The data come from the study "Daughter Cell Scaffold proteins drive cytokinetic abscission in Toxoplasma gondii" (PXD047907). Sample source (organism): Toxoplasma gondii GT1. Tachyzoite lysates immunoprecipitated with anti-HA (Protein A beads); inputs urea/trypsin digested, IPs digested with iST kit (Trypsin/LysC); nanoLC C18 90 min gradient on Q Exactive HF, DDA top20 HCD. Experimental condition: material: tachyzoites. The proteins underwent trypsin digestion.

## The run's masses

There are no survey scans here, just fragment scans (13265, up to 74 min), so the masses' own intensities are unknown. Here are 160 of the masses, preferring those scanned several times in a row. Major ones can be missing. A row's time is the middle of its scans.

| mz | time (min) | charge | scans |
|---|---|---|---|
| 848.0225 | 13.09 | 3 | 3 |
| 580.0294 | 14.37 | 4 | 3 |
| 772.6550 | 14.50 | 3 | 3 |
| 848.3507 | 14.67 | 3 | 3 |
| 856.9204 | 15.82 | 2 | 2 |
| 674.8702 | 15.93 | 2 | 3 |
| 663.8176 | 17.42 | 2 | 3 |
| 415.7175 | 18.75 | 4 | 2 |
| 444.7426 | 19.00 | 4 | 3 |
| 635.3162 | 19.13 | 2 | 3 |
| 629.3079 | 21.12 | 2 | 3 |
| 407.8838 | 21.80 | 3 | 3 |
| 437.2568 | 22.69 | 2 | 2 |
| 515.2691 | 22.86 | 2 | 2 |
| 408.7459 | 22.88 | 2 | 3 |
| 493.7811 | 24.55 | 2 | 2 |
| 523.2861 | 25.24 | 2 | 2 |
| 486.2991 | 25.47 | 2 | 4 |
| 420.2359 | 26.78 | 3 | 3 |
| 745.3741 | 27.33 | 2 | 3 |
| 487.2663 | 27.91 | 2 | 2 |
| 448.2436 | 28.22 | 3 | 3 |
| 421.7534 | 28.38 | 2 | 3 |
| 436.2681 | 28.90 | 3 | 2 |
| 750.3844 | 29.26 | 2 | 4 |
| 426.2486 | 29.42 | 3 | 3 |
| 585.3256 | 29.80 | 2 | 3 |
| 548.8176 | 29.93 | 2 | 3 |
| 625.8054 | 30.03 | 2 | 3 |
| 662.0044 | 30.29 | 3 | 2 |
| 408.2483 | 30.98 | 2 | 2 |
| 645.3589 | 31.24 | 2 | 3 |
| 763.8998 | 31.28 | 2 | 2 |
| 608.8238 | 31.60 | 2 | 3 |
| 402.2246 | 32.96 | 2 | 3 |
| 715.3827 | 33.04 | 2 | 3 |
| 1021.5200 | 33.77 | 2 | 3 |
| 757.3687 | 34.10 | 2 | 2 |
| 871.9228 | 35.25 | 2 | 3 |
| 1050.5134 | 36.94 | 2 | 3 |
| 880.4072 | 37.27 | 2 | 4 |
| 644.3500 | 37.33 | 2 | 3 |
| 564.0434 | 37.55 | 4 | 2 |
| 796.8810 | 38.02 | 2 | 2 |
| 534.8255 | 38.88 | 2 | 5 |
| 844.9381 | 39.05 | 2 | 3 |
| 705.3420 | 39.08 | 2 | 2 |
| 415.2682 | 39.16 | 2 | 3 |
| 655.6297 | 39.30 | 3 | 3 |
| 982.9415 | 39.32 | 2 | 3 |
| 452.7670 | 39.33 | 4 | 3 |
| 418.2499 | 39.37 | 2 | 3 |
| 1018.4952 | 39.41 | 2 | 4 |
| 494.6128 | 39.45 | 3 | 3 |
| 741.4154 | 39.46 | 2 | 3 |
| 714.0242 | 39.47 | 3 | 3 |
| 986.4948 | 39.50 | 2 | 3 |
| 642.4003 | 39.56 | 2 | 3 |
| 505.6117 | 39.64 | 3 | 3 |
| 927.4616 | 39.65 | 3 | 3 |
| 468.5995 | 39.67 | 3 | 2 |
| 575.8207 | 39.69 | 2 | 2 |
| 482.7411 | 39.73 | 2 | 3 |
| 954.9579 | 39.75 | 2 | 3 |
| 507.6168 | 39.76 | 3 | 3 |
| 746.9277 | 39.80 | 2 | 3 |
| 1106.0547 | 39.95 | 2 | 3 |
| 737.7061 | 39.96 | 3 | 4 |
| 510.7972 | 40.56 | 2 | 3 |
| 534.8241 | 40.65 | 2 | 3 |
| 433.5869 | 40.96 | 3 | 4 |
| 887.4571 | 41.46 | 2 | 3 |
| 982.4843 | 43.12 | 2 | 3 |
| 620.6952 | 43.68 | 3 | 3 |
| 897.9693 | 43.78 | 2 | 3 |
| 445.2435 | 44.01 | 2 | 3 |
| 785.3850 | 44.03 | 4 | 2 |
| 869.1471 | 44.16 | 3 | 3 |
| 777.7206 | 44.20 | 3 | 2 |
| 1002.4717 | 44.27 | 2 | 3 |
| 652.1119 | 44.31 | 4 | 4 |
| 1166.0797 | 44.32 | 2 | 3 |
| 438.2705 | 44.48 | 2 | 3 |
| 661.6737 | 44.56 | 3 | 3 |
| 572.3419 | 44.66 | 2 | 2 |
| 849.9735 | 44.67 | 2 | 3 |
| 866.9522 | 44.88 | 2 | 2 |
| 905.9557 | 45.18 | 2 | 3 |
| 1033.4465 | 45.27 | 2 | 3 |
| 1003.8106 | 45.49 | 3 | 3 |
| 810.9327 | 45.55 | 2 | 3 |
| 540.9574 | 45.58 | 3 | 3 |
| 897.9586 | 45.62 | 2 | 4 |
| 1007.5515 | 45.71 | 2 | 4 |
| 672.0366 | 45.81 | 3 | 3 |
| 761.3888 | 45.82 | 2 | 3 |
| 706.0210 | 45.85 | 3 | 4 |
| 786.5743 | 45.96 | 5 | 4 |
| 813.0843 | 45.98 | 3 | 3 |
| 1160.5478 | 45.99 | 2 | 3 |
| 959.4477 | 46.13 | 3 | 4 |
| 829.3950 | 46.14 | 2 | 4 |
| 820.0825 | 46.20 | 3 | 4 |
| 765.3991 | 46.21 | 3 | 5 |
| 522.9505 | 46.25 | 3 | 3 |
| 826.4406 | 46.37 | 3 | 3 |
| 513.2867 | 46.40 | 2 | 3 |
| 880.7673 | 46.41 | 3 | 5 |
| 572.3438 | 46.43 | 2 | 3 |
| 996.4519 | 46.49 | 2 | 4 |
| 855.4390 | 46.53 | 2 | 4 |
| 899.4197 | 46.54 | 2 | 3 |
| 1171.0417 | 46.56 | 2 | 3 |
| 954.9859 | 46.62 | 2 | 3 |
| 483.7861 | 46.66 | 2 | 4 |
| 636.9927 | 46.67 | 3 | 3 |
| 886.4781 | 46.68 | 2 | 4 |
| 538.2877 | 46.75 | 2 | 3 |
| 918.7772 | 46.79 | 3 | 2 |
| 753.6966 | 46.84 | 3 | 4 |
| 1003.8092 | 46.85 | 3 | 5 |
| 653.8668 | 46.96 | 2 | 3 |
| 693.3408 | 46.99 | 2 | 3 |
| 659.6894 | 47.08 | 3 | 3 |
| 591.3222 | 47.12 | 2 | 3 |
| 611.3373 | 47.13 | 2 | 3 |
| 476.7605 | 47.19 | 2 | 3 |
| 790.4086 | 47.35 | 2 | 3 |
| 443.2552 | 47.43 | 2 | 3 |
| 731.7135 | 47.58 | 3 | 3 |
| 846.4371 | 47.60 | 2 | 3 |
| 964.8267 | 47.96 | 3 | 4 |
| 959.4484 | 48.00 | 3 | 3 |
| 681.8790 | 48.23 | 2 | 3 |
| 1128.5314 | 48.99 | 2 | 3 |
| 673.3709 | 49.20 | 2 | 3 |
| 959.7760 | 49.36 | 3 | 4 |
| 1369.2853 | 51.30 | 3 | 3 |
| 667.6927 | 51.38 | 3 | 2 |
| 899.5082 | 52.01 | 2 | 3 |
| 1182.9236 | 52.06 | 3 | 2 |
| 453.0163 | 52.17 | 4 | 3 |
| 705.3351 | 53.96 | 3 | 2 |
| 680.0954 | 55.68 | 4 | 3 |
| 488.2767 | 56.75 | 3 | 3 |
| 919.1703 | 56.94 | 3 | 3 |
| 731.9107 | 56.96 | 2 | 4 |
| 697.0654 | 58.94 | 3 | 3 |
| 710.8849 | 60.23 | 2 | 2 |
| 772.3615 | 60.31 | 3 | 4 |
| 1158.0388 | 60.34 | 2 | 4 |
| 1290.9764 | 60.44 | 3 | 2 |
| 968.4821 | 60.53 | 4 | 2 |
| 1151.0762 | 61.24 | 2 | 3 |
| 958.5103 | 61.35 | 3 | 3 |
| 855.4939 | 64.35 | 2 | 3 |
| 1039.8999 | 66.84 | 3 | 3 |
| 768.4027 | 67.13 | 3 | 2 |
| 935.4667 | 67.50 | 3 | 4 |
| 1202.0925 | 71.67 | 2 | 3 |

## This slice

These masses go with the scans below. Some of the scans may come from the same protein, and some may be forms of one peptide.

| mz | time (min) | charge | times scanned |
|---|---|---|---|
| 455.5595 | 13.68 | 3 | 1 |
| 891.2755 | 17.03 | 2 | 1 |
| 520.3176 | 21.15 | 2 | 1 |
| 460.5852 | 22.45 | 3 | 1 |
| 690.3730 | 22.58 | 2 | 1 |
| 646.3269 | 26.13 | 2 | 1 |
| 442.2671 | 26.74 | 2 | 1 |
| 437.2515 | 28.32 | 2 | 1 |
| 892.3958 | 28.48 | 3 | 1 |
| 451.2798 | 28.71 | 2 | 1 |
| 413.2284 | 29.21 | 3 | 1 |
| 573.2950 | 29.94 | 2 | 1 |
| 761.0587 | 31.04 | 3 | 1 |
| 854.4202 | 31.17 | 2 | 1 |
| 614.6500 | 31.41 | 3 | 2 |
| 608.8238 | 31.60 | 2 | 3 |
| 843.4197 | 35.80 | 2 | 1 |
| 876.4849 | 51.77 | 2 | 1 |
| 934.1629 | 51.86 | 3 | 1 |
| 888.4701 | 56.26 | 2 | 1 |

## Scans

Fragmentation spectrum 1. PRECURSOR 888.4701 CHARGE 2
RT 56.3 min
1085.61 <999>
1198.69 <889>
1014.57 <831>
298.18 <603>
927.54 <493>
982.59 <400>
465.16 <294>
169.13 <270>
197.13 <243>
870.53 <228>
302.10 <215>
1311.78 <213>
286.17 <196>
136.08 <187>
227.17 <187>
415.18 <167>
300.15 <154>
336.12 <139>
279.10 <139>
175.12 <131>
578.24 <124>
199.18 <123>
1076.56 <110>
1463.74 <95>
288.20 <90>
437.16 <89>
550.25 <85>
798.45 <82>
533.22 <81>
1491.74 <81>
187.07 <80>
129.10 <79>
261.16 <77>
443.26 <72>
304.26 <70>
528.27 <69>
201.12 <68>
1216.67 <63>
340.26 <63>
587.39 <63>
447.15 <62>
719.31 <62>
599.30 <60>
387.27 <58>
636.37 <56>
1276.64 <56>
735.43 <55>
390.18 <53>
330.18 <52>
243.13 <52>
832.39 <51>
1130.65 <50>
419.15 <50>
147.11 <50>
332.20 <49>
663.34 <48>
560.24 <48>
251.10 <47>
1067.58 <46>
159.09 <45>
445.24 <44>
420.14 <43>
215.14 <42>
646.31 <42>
Matched peaks:
- 136.08: immonium Y
- 159.09: immonium W
- 175.12: y1
- 187.07: int. GE
- 199.18: int. IL-CO
- 201.12: int. SL
- 215.14: int. EI-CO
- 227.17: int. IL
- 243.13: int. EI
- 251.10: a2
- 279.10: b2
- 288.20: y2
- 300.15: int. GEI
- 302.10: int. DGE
- 336.12: b3
- 387.27: y3
- 415.18: int. DGEI
- 447.15: b4-H2O
- 465.16: b4
- 550.25: a5
- 560.24: b5-H2O
- 578.24: b5
- 587.39: y5
- 870.53: y7
- 927.54: y8
- 1014.57: y9
- 1085.61: y10
- 1198.69: y11
- 1311.78: y12
Best candidate: YDGEILASGPWSLVLR - confident

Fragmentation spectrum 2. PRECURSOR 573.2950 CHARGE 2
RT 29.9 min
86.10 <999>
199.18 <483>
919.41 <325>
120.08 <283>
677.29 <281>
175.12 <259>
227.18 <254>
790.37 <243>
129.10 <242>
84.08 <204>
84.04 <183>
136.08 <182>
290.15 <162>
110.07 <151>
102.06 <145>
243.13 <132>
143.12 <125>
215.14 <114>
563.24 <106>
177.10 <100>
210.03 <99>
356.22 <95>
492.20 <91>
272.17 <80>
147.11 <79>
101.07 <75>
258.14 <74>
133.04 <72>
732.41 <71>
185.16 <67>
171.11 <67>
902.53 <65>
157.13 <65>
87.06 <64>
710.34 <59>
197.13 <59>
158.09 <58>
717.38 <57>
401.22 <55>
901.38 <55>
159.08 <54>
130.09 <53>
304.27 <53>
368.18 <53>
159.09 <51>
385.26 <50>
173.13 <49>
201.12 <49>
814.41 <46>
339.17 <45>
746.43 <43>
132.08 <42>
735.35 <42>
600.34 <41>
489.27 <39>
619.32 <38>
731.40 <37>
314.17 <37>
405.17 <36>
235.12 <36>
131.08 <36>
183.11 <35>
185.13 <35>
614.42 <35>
Matched peaks:
- 84.04: immonium E-H2O
- 86.10: immonium L/I
- 87.06: immonium N
- 102.06: immonium E
- 131.08: int. AS-CO
- 158.09: y1-NH3
- 159.08: int. AS
- 175.12: y1
- 199.18: a2
- 215.14: int. LE-CO
- 227.18: b2
- 243.13: int. LE
- 290.15: y2
- 356.22: b3
- 405.17: y3
- 492.20: y4
- 563.24: y5
- 677.29: y6
- 790.37: y7
- 919.41: y8
Best candidate: LLELNASDDR - confident

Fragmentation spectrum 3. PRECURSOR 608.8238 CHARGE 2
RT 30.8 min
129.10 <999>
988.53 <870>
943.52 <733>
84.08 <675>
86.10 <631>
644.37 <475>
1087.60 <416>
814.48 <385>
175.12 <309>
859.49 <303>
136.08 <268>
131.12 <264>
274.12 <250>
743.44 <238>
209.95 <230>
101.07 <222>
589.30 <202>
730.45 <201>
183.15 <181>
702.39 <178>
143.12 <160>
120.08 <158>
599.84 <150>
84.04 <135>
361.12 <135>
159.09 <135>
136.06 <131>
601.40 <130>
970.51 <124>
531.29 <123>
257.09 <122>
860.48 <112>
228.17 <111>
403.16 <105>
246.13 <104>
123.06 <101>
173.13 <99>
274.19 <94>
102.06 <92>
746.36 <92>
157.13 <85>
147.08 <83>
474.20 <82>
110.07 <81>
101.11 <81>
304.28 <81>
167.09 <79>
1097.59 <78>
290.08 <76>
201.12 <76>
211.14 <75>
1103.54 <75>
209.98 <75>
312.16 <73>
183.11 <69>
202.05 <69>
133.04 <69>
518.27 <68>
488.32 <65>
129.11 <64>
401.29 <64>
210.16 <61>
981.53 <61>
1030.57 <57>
Matched peaks:
- 84.04: immonium E-H2O
- 86.10: immonium L/I
- 101.07: immonium Q
- 102.06: immonium E
- 129.11: immonium R
- 133.04: immonium C(cam)
- 175.12: y1
- 246.13: a2
- 274.12: b2
- 274.19: y2
- 361.12: int. C[Carbamidomethyl]EA
- 403.16: b3
- 474.20: b4
- 531.29: y4
- 644.37: y5
- 743.44: y6
- 814.48: y7
- 943.52: y8
- 1103.54: y9
Best candidate: LC[Carbamidomethyl]EAVIQEVR - confident
Likely interfering peptide: KVEEELSLLR (2+, m/z 608.35): b2 228.17, y3 401.29, y4 488.32, y5 601.40, y7 859.49, y8 988.53, y9 1087.60

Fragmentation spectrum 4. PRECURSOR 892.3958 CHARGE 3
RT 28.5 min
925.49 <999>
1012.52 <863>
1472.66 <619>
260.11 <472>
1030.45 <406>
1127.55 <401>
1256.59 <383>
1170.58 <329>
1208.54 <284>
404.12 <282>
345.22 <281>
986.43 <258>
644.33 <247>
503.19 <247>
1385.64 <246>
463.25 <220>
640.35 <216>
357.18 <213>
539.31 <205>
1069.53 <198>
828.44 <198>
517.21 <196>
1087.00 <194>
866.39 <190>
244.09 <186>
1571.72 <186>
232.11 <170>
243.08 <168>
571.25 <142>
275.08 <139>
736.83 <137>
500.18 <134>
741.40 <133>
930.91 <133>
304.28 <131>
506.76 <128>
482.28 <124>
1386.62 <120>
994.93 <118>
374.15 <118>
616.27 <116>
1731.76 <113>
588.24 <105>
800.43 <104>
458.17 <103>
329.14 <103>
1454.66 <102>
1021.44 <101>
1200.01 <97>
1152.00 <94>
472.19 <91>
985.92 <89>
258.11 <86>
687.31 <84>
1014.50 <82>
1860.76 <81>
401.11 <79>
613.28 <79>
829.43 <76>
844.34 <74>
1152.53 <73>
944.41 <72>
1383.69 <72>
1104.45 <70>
Matched peaks:
- 232.11: a2
- 244.09: int. NE
- 258.11: int. QE
- 260.11: b2
- 275.08: int. C[Carbamidomethyl]N
- 329.14: int. AQE
- 345.22: y3
- 357.18: int. NEL
- 374.15: b3
- 404.12: int. C[Carbamidomethyl]NE
- 463.25: y9²⁺
- 482.28: y4
- 503.19: b4
- 506.76: y10²⁺
- 517.21: int. C[Carbamidomethyl]NEL
- 539.31: y5
- 616.27: b5
- 640.35: y6
- 687.31: b6
- 736.83: y14²⁺
- 741.40: y7
- 828.44: y8
- 866.39: y16²⁺
- 925.49: y9
- 930.91: y17²⁺
- 944.41: b8
- 985.92: y18-H2O²⁺
- 986.43: y18-NH3²⁺
- 994.93: y18²⁺
- 1012.52: y10
- 1021.44: y19-H2O²⁺
- 1030.45: y19²⁺
- 1087.00: y20²⁺
- 1104.45: b9
- 1127.55: y11
- 1200.01: y22-NH3²⁺
- 1208.54: y22²⁺
- 1256.59: y12
- 1385.64: y13
- 1454.66: y14-H2O
- 1472.66: y14
- 1571.72: y15
- 1731.76: y16
Best candidate: VC[Carbamidomethyl]NELAQEC[Carbamidomethyl]VSEEDSPSTTGHGLR - confident

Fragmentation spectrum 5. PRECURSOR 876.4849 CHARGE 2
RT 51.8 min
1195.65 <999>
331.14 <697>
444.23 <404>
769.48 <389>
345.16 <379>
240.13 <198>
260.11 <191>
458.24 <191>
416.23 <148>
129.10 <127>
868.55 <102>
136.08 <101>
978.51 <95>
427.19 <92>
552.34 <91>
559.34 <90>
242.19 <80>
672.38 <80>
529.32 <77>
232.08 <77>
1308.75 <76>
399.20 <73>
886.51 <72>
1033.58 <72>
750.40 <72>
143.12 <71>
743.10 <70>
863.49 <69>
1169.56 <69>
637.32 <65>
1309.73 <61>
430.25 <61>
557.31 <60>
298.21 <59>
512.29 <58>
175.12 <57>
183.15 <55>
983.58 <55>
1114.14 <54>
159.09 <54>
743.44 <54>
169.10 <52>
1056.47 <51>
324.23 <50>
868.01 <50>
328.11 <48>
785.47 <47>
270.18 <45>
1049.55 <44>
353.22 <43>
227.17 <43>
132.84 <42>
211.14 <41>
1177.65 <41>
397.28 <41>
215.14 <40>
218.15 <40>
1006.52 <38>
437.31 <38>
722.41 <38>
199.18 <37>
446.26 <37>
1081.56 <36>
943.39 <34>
Matched peaks:
- 129.10: y1-H2O
- 183.15: int. IP-CO
- 199.18: int. LI-CO
- 211.14: int. IP
- 218.15: y2
- 227.17: int. LI
- 232.08: int. C[Carbamidomethyl]A
- 260.11: b2
- 298.21: int. ALI
- 324.23: int. LIP
- 328.11: int. PDD
- 331.14: b3
- 345.16: int. C[Carbamidomethyl]AL
- 416.23: a4
- 437.31: int. PILL
- 444.23: b4
- 446.26: y4
- 458.24: int. C[Carbamidomethyl]ALI
- 529.32: a5
- 552.34: int. PILLD
- 557.31: b5
- 559.34: y5
- 637.32: int. PDDVPI
- 769.48: y7
- 868.55: y8
- 983.58: y9
- 1177.65: y11-H2O
- 1195.65: y11
- 1308.75: y12
Best candidate: VC[Carbamidomethyl]ALIPDDVPILLDAK - confident

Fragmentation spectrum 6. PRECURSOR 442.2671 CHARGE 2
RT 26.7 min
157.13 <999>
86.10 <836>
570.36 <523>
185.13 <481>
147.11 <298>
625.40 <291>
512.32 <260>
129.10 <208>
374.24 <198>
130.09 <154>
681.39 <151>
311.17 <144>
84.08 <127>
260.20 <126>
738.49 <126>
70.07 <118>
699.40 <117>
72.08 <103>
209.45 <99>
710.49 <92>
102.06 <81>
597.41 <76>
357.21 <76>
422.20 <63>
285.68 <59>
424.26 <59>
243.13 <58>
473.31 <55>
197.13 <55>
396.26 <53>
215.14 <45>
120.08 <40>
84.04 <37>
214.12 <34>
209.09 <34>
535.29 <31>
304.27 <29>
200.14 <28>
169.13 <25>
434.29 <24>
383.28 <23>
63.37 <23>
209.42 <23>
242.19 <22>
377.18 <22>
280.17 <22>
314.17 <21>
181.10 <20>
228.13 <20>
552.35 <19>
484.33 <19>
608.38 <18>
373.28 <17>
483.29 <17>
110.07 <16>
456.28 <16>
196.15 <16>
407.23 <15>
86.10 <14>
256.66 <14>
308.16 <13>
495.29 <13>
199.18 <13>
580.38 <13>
Matched peaks:
- 70.07: immonium P
- 72.08: immonium V
- 84.04: immonium E-H2O
- 84.08: immonium K-NH3
- 86.10: immonium L/I
- 102.06: immonium E
- 129.10: y1-H2O
- 130.09: y1-NH3
- 147.11: y1
- 157.13: a2
- 169.13: int. PV-CO
- 185.13: b2
- 197.13: int. PV
- 200.14: int. NL-CO
- 214.12: int. VN
- 215.14: int. LE-CO
- 228.13: int. NL
- 242.19: y2-H2O
- 243.13: int. LE
- 260.20: y2
- 285.68: y5²⁺
- 311.17: int. PVN
- 314.17: b3
- 357.21: y3-NH3
- 374.24: y3
- 424.26: int. PVNL
- 456.28: y4-NH3
- 473.31: y4
- 570.36: y5
- 681.39: y6-H2O
- 699.40: y6
Best candidate: ALEPVNLK - confident

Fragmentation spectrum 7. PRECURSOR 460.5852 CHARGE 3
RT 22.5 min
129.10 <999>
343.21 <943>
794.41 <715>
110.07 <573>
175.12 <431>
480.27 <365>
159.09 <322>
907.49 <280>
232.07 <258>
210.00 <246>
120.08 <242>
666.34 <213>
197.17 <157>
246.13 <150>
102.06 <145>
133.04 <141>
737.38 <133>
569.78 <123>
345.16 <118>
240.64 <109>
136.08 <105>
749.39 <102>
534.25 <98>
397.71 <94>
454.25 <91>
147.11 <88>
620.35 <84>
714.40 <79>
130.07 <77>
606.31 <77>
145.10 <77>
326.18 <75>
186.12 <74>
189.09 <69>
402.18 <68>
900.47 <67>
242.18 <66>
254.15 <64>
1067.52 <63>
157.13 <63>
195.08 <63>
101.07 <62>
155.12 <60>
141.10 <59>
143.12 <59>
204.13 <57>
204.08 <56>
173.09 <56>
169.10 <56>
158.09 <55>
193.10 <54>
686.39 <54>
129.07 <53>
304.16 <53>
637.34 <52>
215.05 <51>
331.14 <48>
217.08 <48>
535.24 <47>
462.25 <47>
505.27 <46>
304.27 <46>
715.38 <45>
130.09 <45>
Matched peaks:
- 101.07: int. GA-CO
- 110.07: immonium H
- 129.07: int. GA
- 133.04: immonium C(cam)
- 141.10: int. PA-CO
- 158.09: y1-NH3
- 159.09: immonium W
- 169.10: int. PA
- 175.12: y1
- 204.08: int. AC[Carbamidomethyl]-CO
- 232.07: int. AC[Carbamidomethyl]
- 240.64: y4²⁺
- 242.18: b2
- 326.18: y3-NH3
- 331.14: int. C[Carbamidomethyl]IG
- 343.21: y3
- 345.16: int. IAC[Carbamidomethyl]
- 397.71: y7²⁺
- 402.18: int. AC[Carbamidomethyl]IG
- 454.25: y8²⁺
- 462.25: y4-H2O
- 480.27: y4
- 569.78: y10²⁺
- 666.34: y5
- 714.40: b7
- 737.38: y6
- 794.41: y7
- 900.47: b8
- 907.49: y8
- 1067.52: y9
Best candidate: KIAC[Carbamidomethyl]IGAWHPAR - confident

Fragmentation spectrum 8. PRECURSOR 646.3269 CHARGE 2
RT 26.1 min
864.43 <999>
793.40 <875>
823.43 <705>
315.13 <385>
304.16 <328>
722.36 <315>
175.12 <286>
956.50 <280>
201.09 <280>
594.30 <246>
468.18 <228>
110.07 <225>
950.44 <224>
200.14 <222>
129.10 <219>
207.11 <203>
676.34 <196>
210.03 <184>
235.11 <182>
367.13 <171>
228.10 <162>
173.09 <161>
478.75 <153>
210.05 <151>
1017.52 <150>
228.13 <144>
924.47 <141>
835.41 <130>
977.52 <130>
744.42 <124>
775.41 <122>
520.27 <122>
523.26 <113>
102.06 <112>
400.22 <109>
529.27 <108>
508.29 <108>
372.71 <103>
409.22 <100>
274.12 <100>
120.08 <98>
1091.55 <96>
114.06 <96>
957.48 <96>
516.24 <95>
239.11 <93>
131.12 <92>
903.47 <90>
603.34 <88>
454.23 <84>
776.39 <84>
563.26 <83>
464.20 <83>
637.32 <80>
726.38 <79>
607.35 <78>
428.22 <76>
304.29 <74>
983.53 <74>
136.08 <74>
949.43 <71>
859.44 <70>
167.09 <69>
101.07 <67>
Matched peaks:
- 101.07: immonium Q
- 102.06: immonium E
- 136.08: immonium Y
- 173.09: a2
- 175.12: y1
- 201.09: b2
- 315.13: b3
- 400.22: a4
- 409.22: y3
- 428.22: b4
- 523.26: y4
- 594.30: y5
- 637.32: precursor-H2O²⁺
- 722.36: y6
- 793.40: y7
- 864.43: y8
- 977.52: y9
Best candidate: AENLAAQANAYR - confident

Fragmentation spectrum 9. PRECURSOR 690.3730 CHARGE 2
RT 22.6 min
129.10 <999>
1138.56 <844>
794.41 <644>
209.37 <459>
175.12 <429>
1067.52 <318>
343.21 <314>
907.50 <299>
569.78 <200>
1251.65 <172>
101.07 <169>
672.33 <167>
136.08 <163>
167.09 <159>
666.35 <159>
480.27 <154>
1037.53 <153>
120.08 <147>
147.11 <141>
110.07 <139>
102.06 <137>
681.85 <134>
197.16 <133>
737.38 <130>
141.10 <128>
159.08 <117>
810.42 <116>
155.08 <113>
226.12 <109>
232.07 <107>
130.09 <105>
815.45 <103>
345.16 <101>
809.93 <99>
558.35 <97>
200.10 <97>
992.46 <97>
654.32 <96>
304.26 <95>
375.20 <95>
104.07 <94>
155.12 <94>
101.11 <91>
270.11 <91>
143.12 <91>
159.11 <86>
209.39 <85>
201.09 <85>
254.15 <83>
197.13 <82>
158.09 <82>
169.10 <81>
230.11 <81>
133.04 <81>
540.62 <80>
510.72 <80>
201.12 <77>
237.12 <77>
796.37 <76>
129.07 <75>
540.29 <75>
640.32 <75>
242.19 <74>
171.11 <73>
Same neutral mass as scan 7, in a different charge state and at about the same time. The peaks in common include scan 7's y3, y4, y5, y6, y7, y8, y9 and y10²⁺.
Matched peaks:
- 101.07: int. GA-CO
- 101.11: a1
- 110.07: immonium H
- 129.07: int. GA
- 133.04: immonium C(cam)
- 141.10: int. PA-CO
- 143.12: int. IG-CO
- 158.09: y1-NH3
- 169.10: int. PA
- 171.11: int. IG
- 175.12: y1
- 232.07: int. AC[Carbamidomethyl]
- 242.19: b2
- 343.21: y3
- 345.16: int. IAC[Carbamidomethyl]
- 480.27: y4
- 569.78: y10²⁺
- 666.35: y5
- 681.85: precursor-NH3²⁺
- 737.38: y6
- 794.41: y7
- 907.50: y8
- 1037.53: b9
- 1067.52: y9
- 1138.56: y10
- 1251.65: y11
Best candidate: KIAC[Carbamidomethyl]IGAWHPAR - confident

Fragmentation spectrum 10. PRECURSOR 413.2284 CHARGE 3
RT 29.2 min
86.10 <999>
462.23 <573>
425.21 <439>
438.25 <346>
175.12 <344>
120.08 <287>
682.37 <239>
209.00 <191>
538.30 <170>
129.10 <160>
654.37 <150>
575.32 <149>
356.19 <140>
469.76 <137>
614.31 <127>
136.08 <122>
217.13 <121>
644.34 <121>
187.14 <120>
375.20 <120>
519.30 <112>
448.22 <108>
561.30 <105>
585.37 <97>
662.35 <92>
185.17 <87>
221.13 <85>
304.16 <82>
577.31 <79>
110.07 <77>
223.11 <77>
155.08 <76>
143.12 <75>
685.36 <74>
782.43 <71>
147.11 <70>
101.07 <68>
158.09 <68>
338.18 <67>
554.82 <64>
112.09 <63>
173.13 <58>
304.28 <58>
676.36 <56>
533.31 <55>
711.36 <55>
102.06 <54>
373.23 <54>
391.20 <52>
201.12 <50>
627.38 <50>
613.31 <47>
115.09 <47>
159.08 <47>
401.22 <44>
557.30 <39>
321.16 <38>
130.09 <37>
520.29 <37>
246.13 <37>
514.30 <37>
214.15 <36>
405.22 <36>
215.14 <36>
Matched peaks:
- 86.10: immonium L/I
- 102.06: a1
- 112.09: immonium R-NH3
- 120.08: immonium F
- 136.08: immonium Y
- 158.09: y1-NH3
- 173.13: int. LS-CO
- 175.12: y1
- 201.12: int. LS
- 321.16: y2-NH3
- 338.18: y2
- 425.21: y3
- 438.25: b4-H2O
- 469.76: y7²⁺
- 519.30: y8²⁺
- 520.29: y4-H2O
- 538.30: y4
- 554.82: y9²⁺
- 682.37: b6-H2O
- 685.36: y5
- 782.43: y6
Best candidate: EAVRPFLSYR - confident

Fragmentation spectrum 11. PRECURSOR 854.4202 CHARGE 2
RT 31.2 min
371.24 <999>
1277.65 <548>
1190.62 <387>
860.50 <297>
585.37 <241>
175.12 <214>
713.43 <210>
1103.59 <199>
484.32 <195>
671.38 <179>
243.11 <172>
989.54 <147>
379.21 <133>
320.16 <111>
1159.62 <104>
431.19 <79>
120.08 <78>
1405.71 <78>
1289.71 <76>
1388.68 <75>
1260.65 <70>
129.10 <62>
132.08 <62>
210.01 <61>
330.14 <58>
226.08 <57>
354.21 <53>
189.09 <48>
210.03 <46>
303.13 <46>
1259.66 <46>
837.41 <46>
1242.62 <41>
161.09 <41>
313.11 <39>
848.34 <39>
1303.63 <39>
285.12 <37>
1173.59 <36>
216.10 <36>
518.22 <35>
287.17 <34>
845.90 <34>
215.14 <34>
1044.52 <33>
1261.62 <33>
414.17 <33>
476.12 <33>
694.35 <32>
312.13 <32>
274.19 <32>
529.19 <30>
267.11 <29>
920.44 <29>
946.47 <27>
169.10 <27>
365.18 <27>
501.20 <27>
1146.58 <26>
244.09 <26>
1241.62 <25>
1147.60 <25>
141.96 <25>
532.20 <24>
Matched peaks:
- 120.08: immonium F
- 161.09: a2
- 175.12: y1
- 189.09: b2
- 215.14: int. TL
- 216.10: int. QS
- 226.08: int. NE-H2O
- 243.11: int. NQ
- 244.09: int. NE
- 274.19: y2
- 285.12: b3-H2O
- 303.13: b3
- 312.13: int. SNQ-H2O
- 330.14: int. SNQ
- 354.21: y3-NH3
- 371.24: y3
- 414.17: b4-NH3
- 431.19: b4
- 484.32: y4
- 518.22: b5
- 585.37: y5
- 694.35: y12-H2O²⁺
- 713.43: y6
- 845.90: precursor-NH3²⁺
- 848.34: b8
- 860.50: y7
- 989.54: y8
- 1103.59: y9
- 1173.59: y10-NH3
- 1190.62: y10
- 1277.65: y11
- 1388.68: y12-NH3
- 1405.71: y12
Best candidate: TSNQSSNEFQTLPVR - confident

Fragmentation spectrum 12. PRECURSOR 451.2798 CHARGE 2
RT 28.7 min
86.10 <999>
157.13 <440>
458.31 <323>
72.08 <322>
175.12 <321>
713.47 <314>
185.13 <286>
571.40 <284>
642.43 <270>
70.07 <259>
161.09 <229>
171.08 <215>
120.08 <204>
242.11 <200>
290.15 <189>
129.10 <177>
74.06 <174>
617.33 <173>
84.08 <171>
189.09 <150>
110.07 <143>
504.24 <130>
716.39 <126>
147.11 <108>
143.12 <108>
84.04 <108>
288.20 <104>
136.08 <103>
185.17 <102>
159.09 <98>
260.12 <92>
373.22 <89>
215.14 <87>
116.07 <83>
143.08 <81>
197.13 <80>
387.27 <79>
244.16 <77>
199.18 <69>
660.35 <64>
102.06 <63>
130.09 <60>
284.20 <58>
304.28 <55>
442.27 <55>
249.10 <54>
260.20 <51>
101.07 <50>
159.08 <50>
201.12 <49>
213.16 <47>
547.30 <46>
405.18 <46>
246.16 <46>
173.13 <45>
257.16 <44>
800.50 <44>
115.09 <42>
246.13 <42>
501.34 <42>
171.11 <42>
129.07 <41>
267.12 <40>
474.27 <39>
Matched peaks:
- 72.08: immonium V
- 74.06: a1
- 86.10: immonium L/I
- 115.09: int. AA-CO
- 143.08: int. AA
- 157.13: int. AL-CO
- 159.08: int. SA
- 161.09: a2
- 171.08: b2-H2O
- 175.12: y1
- 185.13: int. AL
- 185.17: int. LV-CO
- 189.09: b2
- 213.16: int. LV
- 242.11: b3-H2O
- 257.16: y2-NH3
- 260.12: b3
- 284.20: int. ALV
- 387.27: y3
- 442.27: precursor-H2O²⁺
- 458.31: y4
- 571.40: y5
- 642.43: y6
- 713.47: y7
- 800.50: y8
Best candidate: TSAALALVR - confident

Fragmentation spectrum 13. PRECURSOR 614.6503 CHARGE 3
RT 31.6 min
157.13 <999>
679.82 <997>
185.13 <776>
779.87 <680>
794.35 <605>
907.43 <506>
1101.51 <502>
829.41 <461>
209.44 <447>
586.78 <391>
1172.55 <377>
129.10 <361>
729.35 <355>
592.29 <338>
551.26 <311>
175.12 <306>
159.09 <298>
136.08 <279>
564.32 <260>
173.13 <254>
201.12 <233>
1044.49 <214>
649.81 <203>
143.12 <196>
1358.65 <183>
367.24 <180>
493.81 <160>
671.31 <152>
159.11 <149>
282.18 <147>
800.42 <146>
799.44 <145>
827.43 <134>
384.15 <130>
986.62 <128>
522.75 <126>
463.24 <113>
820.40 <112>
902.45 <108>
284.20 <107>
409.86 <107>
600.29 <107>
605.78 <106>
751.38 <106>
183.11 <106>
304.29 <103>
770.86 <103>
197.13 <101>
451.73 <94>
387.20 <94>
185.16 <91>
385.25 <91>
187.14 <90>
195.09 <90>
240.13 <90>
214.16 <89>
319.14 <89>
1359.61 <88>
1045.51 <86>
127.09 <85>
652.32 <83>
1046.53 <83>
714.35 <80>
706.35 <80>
Matched peaks:
- 157.13: a2
- 159.09: immonium W
- 173.13: int. VT-CO
- 175.12: y1
- 183.11: int. VT-H2O
- 185.13: b2
- 195.09: int. GH
- 201.12: int. VT
- 284.20: b3
- 367.24: b4-H2O
- 385.25: b4
- 387.20: int. TVW
- 463.24: y3
- 522.75: y8²⁺
- 551.26: y9²⁺
- 586.78: y10²⁺
- 592.29: y4
- 671.31: y11-NH3²⁺
- 679.82: y11²⁺
- 729.35: y12²⁺
- 770.86: y13-H2O²⁺
- 779.87: y13²⁺
- 794.35: y6
- 820.40: y14-H2O²⁺
- 829.41: y14²⁺
- 907.43: y7
- 1044.49: y8
- 1101.51: y9
- 1172.55: y10
Best candidate: ALVTVWAGHLSDEC[Carbamidomethyl]KR - confident

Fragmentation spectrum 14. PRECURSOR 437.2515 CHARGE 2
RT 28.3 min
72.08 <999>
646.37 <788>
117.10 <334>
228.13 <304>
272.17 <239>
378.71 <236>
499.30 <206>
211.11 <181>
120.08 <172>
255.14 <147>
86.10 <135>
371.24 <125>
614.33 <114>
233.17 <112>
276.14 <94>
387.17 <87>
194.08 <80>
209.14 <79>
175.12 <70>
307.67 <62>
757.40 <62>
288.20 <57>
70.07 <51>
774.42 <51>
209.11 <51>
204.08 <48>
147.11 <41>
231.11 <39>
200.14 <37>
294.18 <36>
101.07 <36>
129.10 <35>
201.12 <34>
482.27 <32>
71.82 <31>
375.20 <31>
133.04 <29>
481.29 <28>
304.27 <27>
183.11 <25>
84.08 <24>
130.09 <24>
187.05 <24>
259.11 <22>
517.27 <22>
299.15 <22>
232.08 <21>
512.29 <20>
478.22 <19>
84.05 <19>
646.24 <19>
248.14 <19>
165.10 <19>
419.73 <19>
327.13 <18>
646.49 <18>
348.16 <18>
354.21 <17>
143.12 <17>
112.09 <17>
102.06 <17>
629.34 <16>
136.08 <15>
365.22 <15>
Matched peaks:
- 70.07: immonium P
- 72.08: immonium V
- 84.05: immonium Q-NH3
- 101.07: immonium Q
- 112.09: immonium R-NH3
- 120.08: immonium F
- 175.12: y1
- 200.14: a2
- 211.11: b2-NH3
- 228.13: b2
- 248.14: int. QF-CO
- 255.14: y2-NH3
- 272.17: y2
- 276.14: int. QF
- 354.21: y3-NH3
- 371.24: y3
- 375.20: b3
- 481.29: y4-H2O
- 482.27: y4-NH3
- 499.30: y4
- 629.34: y5-NH3
- 646.37: y5
- 757.40: y6-NH3
- 774.42: y6
Best candidate: VQFQVPR - confident

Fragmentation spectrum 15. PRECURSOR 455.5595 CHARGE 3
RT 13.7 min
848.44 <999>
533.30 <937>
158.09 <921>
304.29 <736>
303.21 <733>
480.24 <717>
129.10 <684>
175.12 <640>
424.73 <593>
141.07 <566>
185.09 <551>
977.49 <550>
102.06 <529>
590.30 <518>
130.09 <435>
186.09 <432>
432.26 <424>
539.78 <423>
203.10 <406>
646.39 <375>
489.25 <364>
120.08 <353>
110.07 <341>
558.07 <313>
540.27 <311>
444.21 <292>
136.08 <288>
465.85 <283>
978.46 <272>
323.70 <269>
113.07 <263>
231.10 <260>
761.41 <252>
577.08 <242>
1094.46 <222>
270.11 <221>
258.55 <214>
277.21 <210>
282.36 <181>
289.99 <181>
Matched peaks:
- 102.06: immonium E
- 158.09: a2
- 175.12: y1
- 185.09: int. TT-H2O
- 186.09: b2
- 203.10: int. TT
- 231.10: int. TE
- 270.11: b3-NH3
- 303.21: y2
- 323.70: y5²⁺
- 424.73: y7²⁺
- 432.26: y3
- 480.24: y8-H2O²⁺
- 489.25: y8²⁺
- 533.30: y4
- 539.78: y9²⁺
- 590.30: y10²⁺
- 646.39: y5
- 761.41: y6
- 848.44: y7
- 977.49: y8
Best candidate: NATTESDLTEKR - confident

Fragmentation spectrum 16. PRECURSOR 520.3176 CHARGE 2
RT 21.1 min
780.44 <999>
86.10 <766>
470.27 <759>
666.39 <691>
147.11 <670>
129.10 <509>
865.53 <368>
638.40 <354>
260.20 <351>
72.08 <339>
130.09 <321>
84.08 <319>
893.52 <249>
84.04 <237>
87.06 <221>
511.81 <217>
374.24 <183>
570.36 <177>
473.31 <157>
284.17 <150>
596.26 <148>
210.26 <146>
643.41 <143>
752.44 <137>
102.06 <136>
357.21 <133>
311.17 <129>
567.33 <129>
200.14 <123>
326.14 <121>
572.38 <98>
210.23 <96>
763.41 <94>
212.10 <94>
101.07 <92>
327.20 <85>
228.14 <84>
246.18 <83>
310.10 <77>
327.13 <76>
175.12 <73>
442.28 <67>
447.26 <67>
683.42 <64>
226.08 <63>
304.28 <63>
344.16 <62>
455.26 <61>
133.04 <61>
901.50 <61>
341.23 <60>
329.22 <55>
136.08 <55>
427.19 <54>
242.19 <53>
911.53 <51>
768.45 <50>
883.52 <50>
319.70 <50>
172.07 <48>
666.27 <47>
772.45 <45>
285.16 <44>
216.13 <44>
Relative to scan 6, the neutral mass is about 156.10 Da heavier. Shared peaks include scan 6's y1, y2, y3, y4 and y5. Moved by the same mass: scan 6's b2 to 341.23 (b3 here), b3 to 470.27 (b4 here).
Matched peaks:
- 72.08: immonium V
- 84.04: immonium E-H2O
- 84.08: immonium K-NH3
- 86.10: immonium L/I
- 87.06: immonium N
- 102.06: immonium E
- 129.10: y1-H2O
- 130.09: y1-NH3
- 147.11: y1
- 200.14: int. NL-CO
- 228.14: int. NL
- 242.19: y2-H2O
- 260.20: y2
- 284.17: b5²⁺
- 311.17: int. PVN
- 327.20: int. VNL
- 341.23: b3
- 357.21: y3-NH3
- 374.24: y3
- 442.28: a4
- 447.26: b8²⁺
- 470.27: b4
- 473.31: y4
- 511.81: precursor-NH3²⁺
- 567.33: b5
- 570.36: y5
- 638.40: a6
- 666.39: b6
- 752.44: a7
- 763.41: b7-NH3
- 780.44: b7
- 865.53: a8
- 883.52: y8
- 893.52: b8
Best candidate: RALEPVNLK - confident

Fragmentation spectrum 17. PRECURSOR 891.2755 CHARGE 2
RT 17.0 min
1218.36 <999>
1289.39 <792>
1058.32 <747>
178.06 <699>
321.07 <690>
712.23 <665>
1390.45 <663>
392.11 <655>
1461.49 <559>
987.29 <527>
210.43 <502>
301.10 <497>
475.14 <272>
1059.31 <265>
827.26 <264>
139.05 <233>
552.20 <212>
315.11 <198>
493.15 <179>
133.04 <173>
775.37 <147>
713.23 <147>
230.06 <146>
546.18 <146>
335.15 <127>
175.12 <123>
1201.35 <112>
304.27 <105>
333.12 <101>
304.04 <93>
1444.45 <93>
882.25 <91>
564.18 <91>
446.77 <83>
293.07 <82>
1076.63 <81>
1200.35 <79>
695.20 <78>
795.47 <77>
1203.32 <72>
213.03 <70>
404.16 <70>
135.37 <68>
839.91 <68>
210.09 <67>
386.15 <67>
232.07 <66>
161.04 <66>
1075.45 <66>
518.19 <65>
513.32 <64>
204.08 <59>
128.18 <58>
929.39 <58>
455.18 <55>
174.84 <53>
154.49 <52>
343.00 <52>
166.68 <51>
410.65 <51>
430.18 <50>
Matched peaks:
- 133.04: a1
- 175.12: y1
- 204.08: int. C[Carbamidomethyl]A-CO
- 232.07: int. C[Carbamidomethyl]A
- 293.07: a2
- 315.11: int. C[Carbamidomethyl]AT-H2O
- 321.07: b2
- 333.12: int. C[Carbamidomethyl]AT
- 335.15: y2
- 392.11: b3
- 404.16: int. C[Carbamidomethyl]ATA
- 475.14: b4-H2O
- 493.15: b4
- 546.18: b5-H2O
- 552.20: y4
- 564.18: b5
- 695.20: y5-NH3
- 712.23: y5
- 827.26: y6
- 882.25: precursor-H2O²⁺
- 987.29: y7
- 1058.32: y8
- 1200.35: y9-H2O
- 1201.35: y9-NH3
- 1218.36: y9
- 1289.39: y10
- 1390.45: y11
- 1444.45: y12-NH3
- 1461.49: y12
Best candidate: C[Carbamidomethyl]C[Carbamidomethyl]ATAC[Carbamidomethyl]AC[Carbamidomethyl]DC[Carbamidomethyl]GC[Carbamidomethyl]C[Carbamidomethyl]R - confident

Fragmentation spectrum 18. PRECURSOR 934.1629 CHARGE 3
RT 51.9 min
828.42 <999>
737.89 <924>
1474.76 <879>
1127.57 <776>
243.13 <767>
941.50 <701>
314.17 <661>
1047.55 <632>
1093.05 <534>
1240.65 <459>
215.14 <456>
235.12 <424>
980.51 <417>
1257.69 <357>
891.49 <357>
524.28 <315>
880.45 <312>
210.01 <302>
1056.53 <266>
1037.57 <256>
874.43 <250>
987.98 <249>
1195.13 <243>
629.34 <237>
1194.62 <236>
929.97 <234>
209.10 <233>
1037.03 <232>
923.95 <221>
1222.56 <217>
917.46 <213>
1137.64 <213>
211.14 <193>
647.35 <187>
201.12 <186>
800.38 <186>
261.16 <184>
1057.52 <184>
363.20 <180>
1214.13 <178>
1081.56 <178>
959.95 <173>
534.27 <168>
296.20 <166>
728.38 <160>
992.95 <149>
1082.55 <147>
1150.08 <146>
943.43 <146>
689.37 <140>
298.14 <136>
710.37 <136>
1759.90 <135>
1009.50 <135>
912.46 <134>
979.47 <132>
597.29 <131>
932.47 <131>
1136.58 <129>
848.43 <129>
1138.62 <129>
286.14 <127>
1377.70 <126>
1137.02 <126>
Matched peaks:
- 201.12: int. SL
- 211.14: int. LP
- 215.14: a2
- 235.12: int. PH
- 243.13: b2
- 286.14: int. AVD
- 314.17: b3
- 534.27: int. PHIAD
- 597.29: b6-H2O
- 647.35: int. PHIADL
- 689.37: y13²⁺
- 710.37: b7-H2O
- 728.38: b7
- 737.89: y14²⁺
- 828.42: y8
- 880.45: y17²⁺
- 929.97: y18²⁺
- 941.50: y9
- 980.51: y19²⁺
- 1056.53: y10
- 1127.57: y11
- 1194.62: y23²⁺
- 1240.65: y12
- 1377.70: y13
- 1474.76: y14
- 1759.90: y17
Best candidate: IEAVDSLLTVGLDPHIADLPSPATAER - confident

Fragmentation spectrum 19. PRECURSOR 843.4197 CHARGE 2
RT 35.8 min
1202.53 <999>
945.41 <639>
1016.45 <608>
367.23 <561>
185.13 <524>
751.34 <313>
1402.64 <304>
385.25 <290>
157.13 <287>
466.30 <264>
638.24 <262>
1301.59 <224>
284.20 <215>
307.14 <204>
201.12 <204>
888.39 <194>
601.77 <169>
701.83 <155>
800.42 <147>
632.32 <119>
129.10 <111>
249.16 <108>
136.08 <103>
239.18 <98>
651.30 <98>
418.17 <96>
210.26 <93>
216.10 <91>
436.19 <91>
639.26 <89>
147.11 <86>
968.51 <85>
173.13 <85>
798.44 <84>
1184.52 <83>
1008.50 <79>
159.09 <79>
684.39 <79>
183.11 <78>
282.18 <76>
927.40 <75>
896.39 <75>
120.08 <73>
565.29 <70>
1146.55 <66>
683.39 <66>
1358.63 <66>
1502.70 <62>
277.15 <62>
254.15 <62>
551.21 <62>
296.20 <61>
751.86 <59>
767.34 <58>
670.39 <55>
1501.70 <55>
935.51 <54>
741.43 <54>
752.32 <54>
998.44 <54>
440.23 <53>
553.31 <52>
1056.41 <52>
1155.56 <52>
Against scan 13, the neutral mass is about 156.10 Da lighter. Recurring here: scan 13's b2, b3 and b4. Shifted by that mass: that scan's y3 to 307.14 (y2 here), y4 to 436.19 (y3 here), y6 to 638.24 (y5 here), y7 to 751.34 (y6 here), y8 to 888.39 (y7 here).
Matched peaks:
- 129.10: y1-H2O
- 147.11: y1
- 157.13: a2
- 159.09: immonium W
- 173.13: int. VT-CO
- 183.11: int. VT-H2O
- 185.13: b2
- 201.12: int. VT
- 284.20: b3
- 307.14: y2
- 367.23: b4-H2O
- 385.25: b4
- 418.17: y3-H2O
- 436.19: y3
- 466.30: b5-H2O
- 551.21: y4
- 601.77: y10²⁺
- 638.24: y5
- 651.30: y11²⁺
- 670.39: b6
- 701.83: y12²⁺
- 741.43: b7
- 751.34: y6
- 888.39: y7
- 927.40: y8-H2O
- 935.51: b9
- 945.41: y8
- 998.44: y9-H2O
- 1016.45: y9
- 1184.52: y10-H2O
- 1202.53: y10
- 1301.59: y11
- 1402.64: y12
- 1501.70: y13
- 1502.70: y13 isotope
Best candidate: ALVTVWAGHLSDEC[Carbamidomethyl]K - confident

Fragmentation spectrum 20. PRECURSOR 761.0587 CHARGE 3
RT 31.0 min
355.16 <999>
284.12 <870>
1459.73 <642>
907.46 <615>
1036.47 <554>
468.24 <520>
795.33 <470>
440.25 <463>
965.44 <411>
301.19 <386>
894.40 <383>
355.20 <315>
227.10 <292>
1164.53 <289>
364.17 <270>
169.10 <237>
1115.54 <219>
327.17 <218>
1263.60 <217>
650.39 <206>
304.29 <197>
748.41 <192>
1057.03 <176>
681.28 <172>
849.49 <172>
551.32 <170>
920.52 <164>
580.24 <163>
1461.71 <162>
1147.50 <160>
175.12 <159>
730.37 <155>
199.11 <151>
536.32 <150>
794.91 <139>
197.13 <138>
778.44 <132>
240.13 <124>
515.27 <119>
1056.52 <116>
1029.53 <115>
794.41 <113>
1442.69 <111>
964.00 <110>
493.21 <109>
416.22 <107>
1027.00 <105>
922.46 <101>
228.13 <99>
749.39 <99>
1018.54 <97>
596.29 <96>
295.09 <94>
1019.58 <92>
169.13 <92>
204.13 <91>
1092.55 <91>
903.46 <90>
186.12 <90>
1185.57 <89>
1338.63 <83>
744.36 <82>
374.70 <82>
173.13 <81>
Matched peaks:
- 169.10: b2
- 169.13: int. PV-CO
- 197.13: int. PV
- 199.11: int. PE-CO
- 227.10: int. PE
- 228.13: int. VQ
- 284.12: b3
- 327.17: a4
- 355.16: b4
- 355.20: int. PEK
- 364.17: y3
- 440.25: a5
- 468.24: b5
- 493.21: y4
- 551.32: int. PEKPV
- 580.24: y5
- 681.28: y6
- 730.37: y14²⁺
- 794.41: y15²⁺
- 794.91: y15²⁺ isotope
- 795.33: y7
- 894.40: y8
- 907.46: y17²⁺
- 964.00: y18²⁺
- 965.44: y9
- 1018.54: b10
- 1036.47: y10
- 1057.03: y20²⁺
- 1092.55: y21²⁺
- 1147.50: y11-NH3
- 1164.53: y11
- 1263.60: y12
- 1442.69: y14-NH3
- 1459.73: y14
Best candidate: PADALPEKPVVQAAVNTSEGC[Carbamidomethyl]K - confident

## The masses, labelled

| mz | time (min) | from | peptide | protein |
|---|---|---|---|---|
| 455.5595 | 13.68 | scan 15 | NATTESDLTEKR | Ribosomal protein RPL3 (A0A125YQV1) |
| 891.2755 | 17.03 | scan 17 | C[Carbamidomethyl]C[Carbamidomethyl]ATAC[Carbamidomethyl]AC[Carbamidomethyl]DC[Carbamidomethyl]GC[Carbamidomethyl]C[Carbamidomethyl]R | Acetyltransferase, GNAT family protein (S7UFV0) |
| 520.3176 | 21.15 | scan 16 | RALEPVNLK | Ribosomal protein RPL3 (A0A125YQV1) |
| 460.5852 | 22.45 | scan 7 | KIAC[Carbamidomethyl]IGAWHPAR | Ribosomal protein RPL3 (A0A125YQV1) |
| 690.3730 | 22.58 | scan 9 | KIAC[Carbamidomethyl]IGAWHPAR | Ribosomal protein RPL3 (A0A125YQV1) |
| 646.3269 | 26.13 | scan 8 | AENLAAQANAYR | Orotidine 5'-phosphate decarboxylase (S7UY68) |
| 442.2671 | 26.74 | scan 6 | ALEPVNLK | Ribosomal protein RPL3 (A0A125YQV1) |
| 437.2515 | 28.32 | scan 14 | VQFQVPR | Ribosomal protein RPL3 (A0A125YQV1) |
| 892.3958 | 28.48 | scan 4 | VC[Carbamidomethyl]NELAQEC[Carbamidomethyl]VSEEDSPSTTGHGLR | Orotidine 5'-phosphate decarboxylase (S7UY68) |
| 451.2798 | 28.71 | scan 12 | TSAALALVR | Putative replication factor C subunit 2 (A0A125YUA4) |
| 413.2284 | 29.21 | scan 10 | EAVRPFLSYR | Orotidine 5'-phosphate decarboxylase (S7UY68) |
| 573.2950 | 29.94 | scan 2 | LLELNASDDR | Putative replication factor C subunit 2 (A0A125YUA4) |
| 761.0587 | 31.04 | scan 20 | PADALPEKPVVQAAVNTSEGC[Carbamidomethyl]K | Orotidine 5'-phosphate decarboxylase (S7UY68) |
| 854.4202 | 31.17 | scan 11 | TSNQSSNEFQTLPVR | Orotidine 5'-phosphate decarboxylase (S7UY68) |
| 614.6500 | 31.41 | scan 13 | ALVTVWAGHLSDEC[Carbamidomethyl]KR | Ribosomal protein RPL3 (A0A125YQV1) |
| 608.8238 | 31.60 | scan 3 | LC[Carbamidomethyl]EAVIQEVR | Acetyltransferase, GNAT family protein (S7UFV0) |
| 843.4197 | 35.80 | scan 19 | ALVTVWAGHLSDEC[Carbamidomethyl]K | Ribosomal protein RPL3 (A0A125YQV1) |
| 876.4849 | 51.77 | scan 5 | VC[Carbamidomethyl]ALIPDDVPILLDAK | Orotidine 5'-phosphate decarboxylase (S7UY68) |
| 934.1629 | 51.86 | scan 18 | IEAVDSLLTVGLDPHIADLPSPATAER | Orotidine 5'-phosphate decarboxylase (S7UY68) |
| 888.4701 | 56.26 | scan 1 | YDGEILASGPWSLVLR | non-specific serine/threonine protein kinase (S7VW28) |

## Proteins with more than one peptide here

- Scans 2 and 12: 2 peptides of Putative replication factor C subunit 2 (TGGT1_237110, A0A125YUA4). These scans cover residues 78-86 and 98-107 of its 357 residues.
- Scans 3 and 17: 2 peptides of Acetyltransferase, GNAT family protein (TGGT1_243600, S7UFV0). These scans cover residues 234-247 and 468-477 of its 516 residues.
- Scans 4, 5, 8, 10, 11, 18 and 20: 7 peptides of Orotidine 5'-phosphate decarboxylase (TGGT1_259690, S7UY68). These scans cover residues 2-23, 33-59, 99-114, 147-156, 166-180, 199-222 and 292-303 of its 320 residues.
- Scans 6, 7, 9, 13, 14, 15, 16 and 19: 7 peptides of Ribosomal protein RPL3 (TGGT1_227360, A0A125YQV1). These scans cover residues 101-116, 247-265, 292-303 and 348-356 of its 389 residues.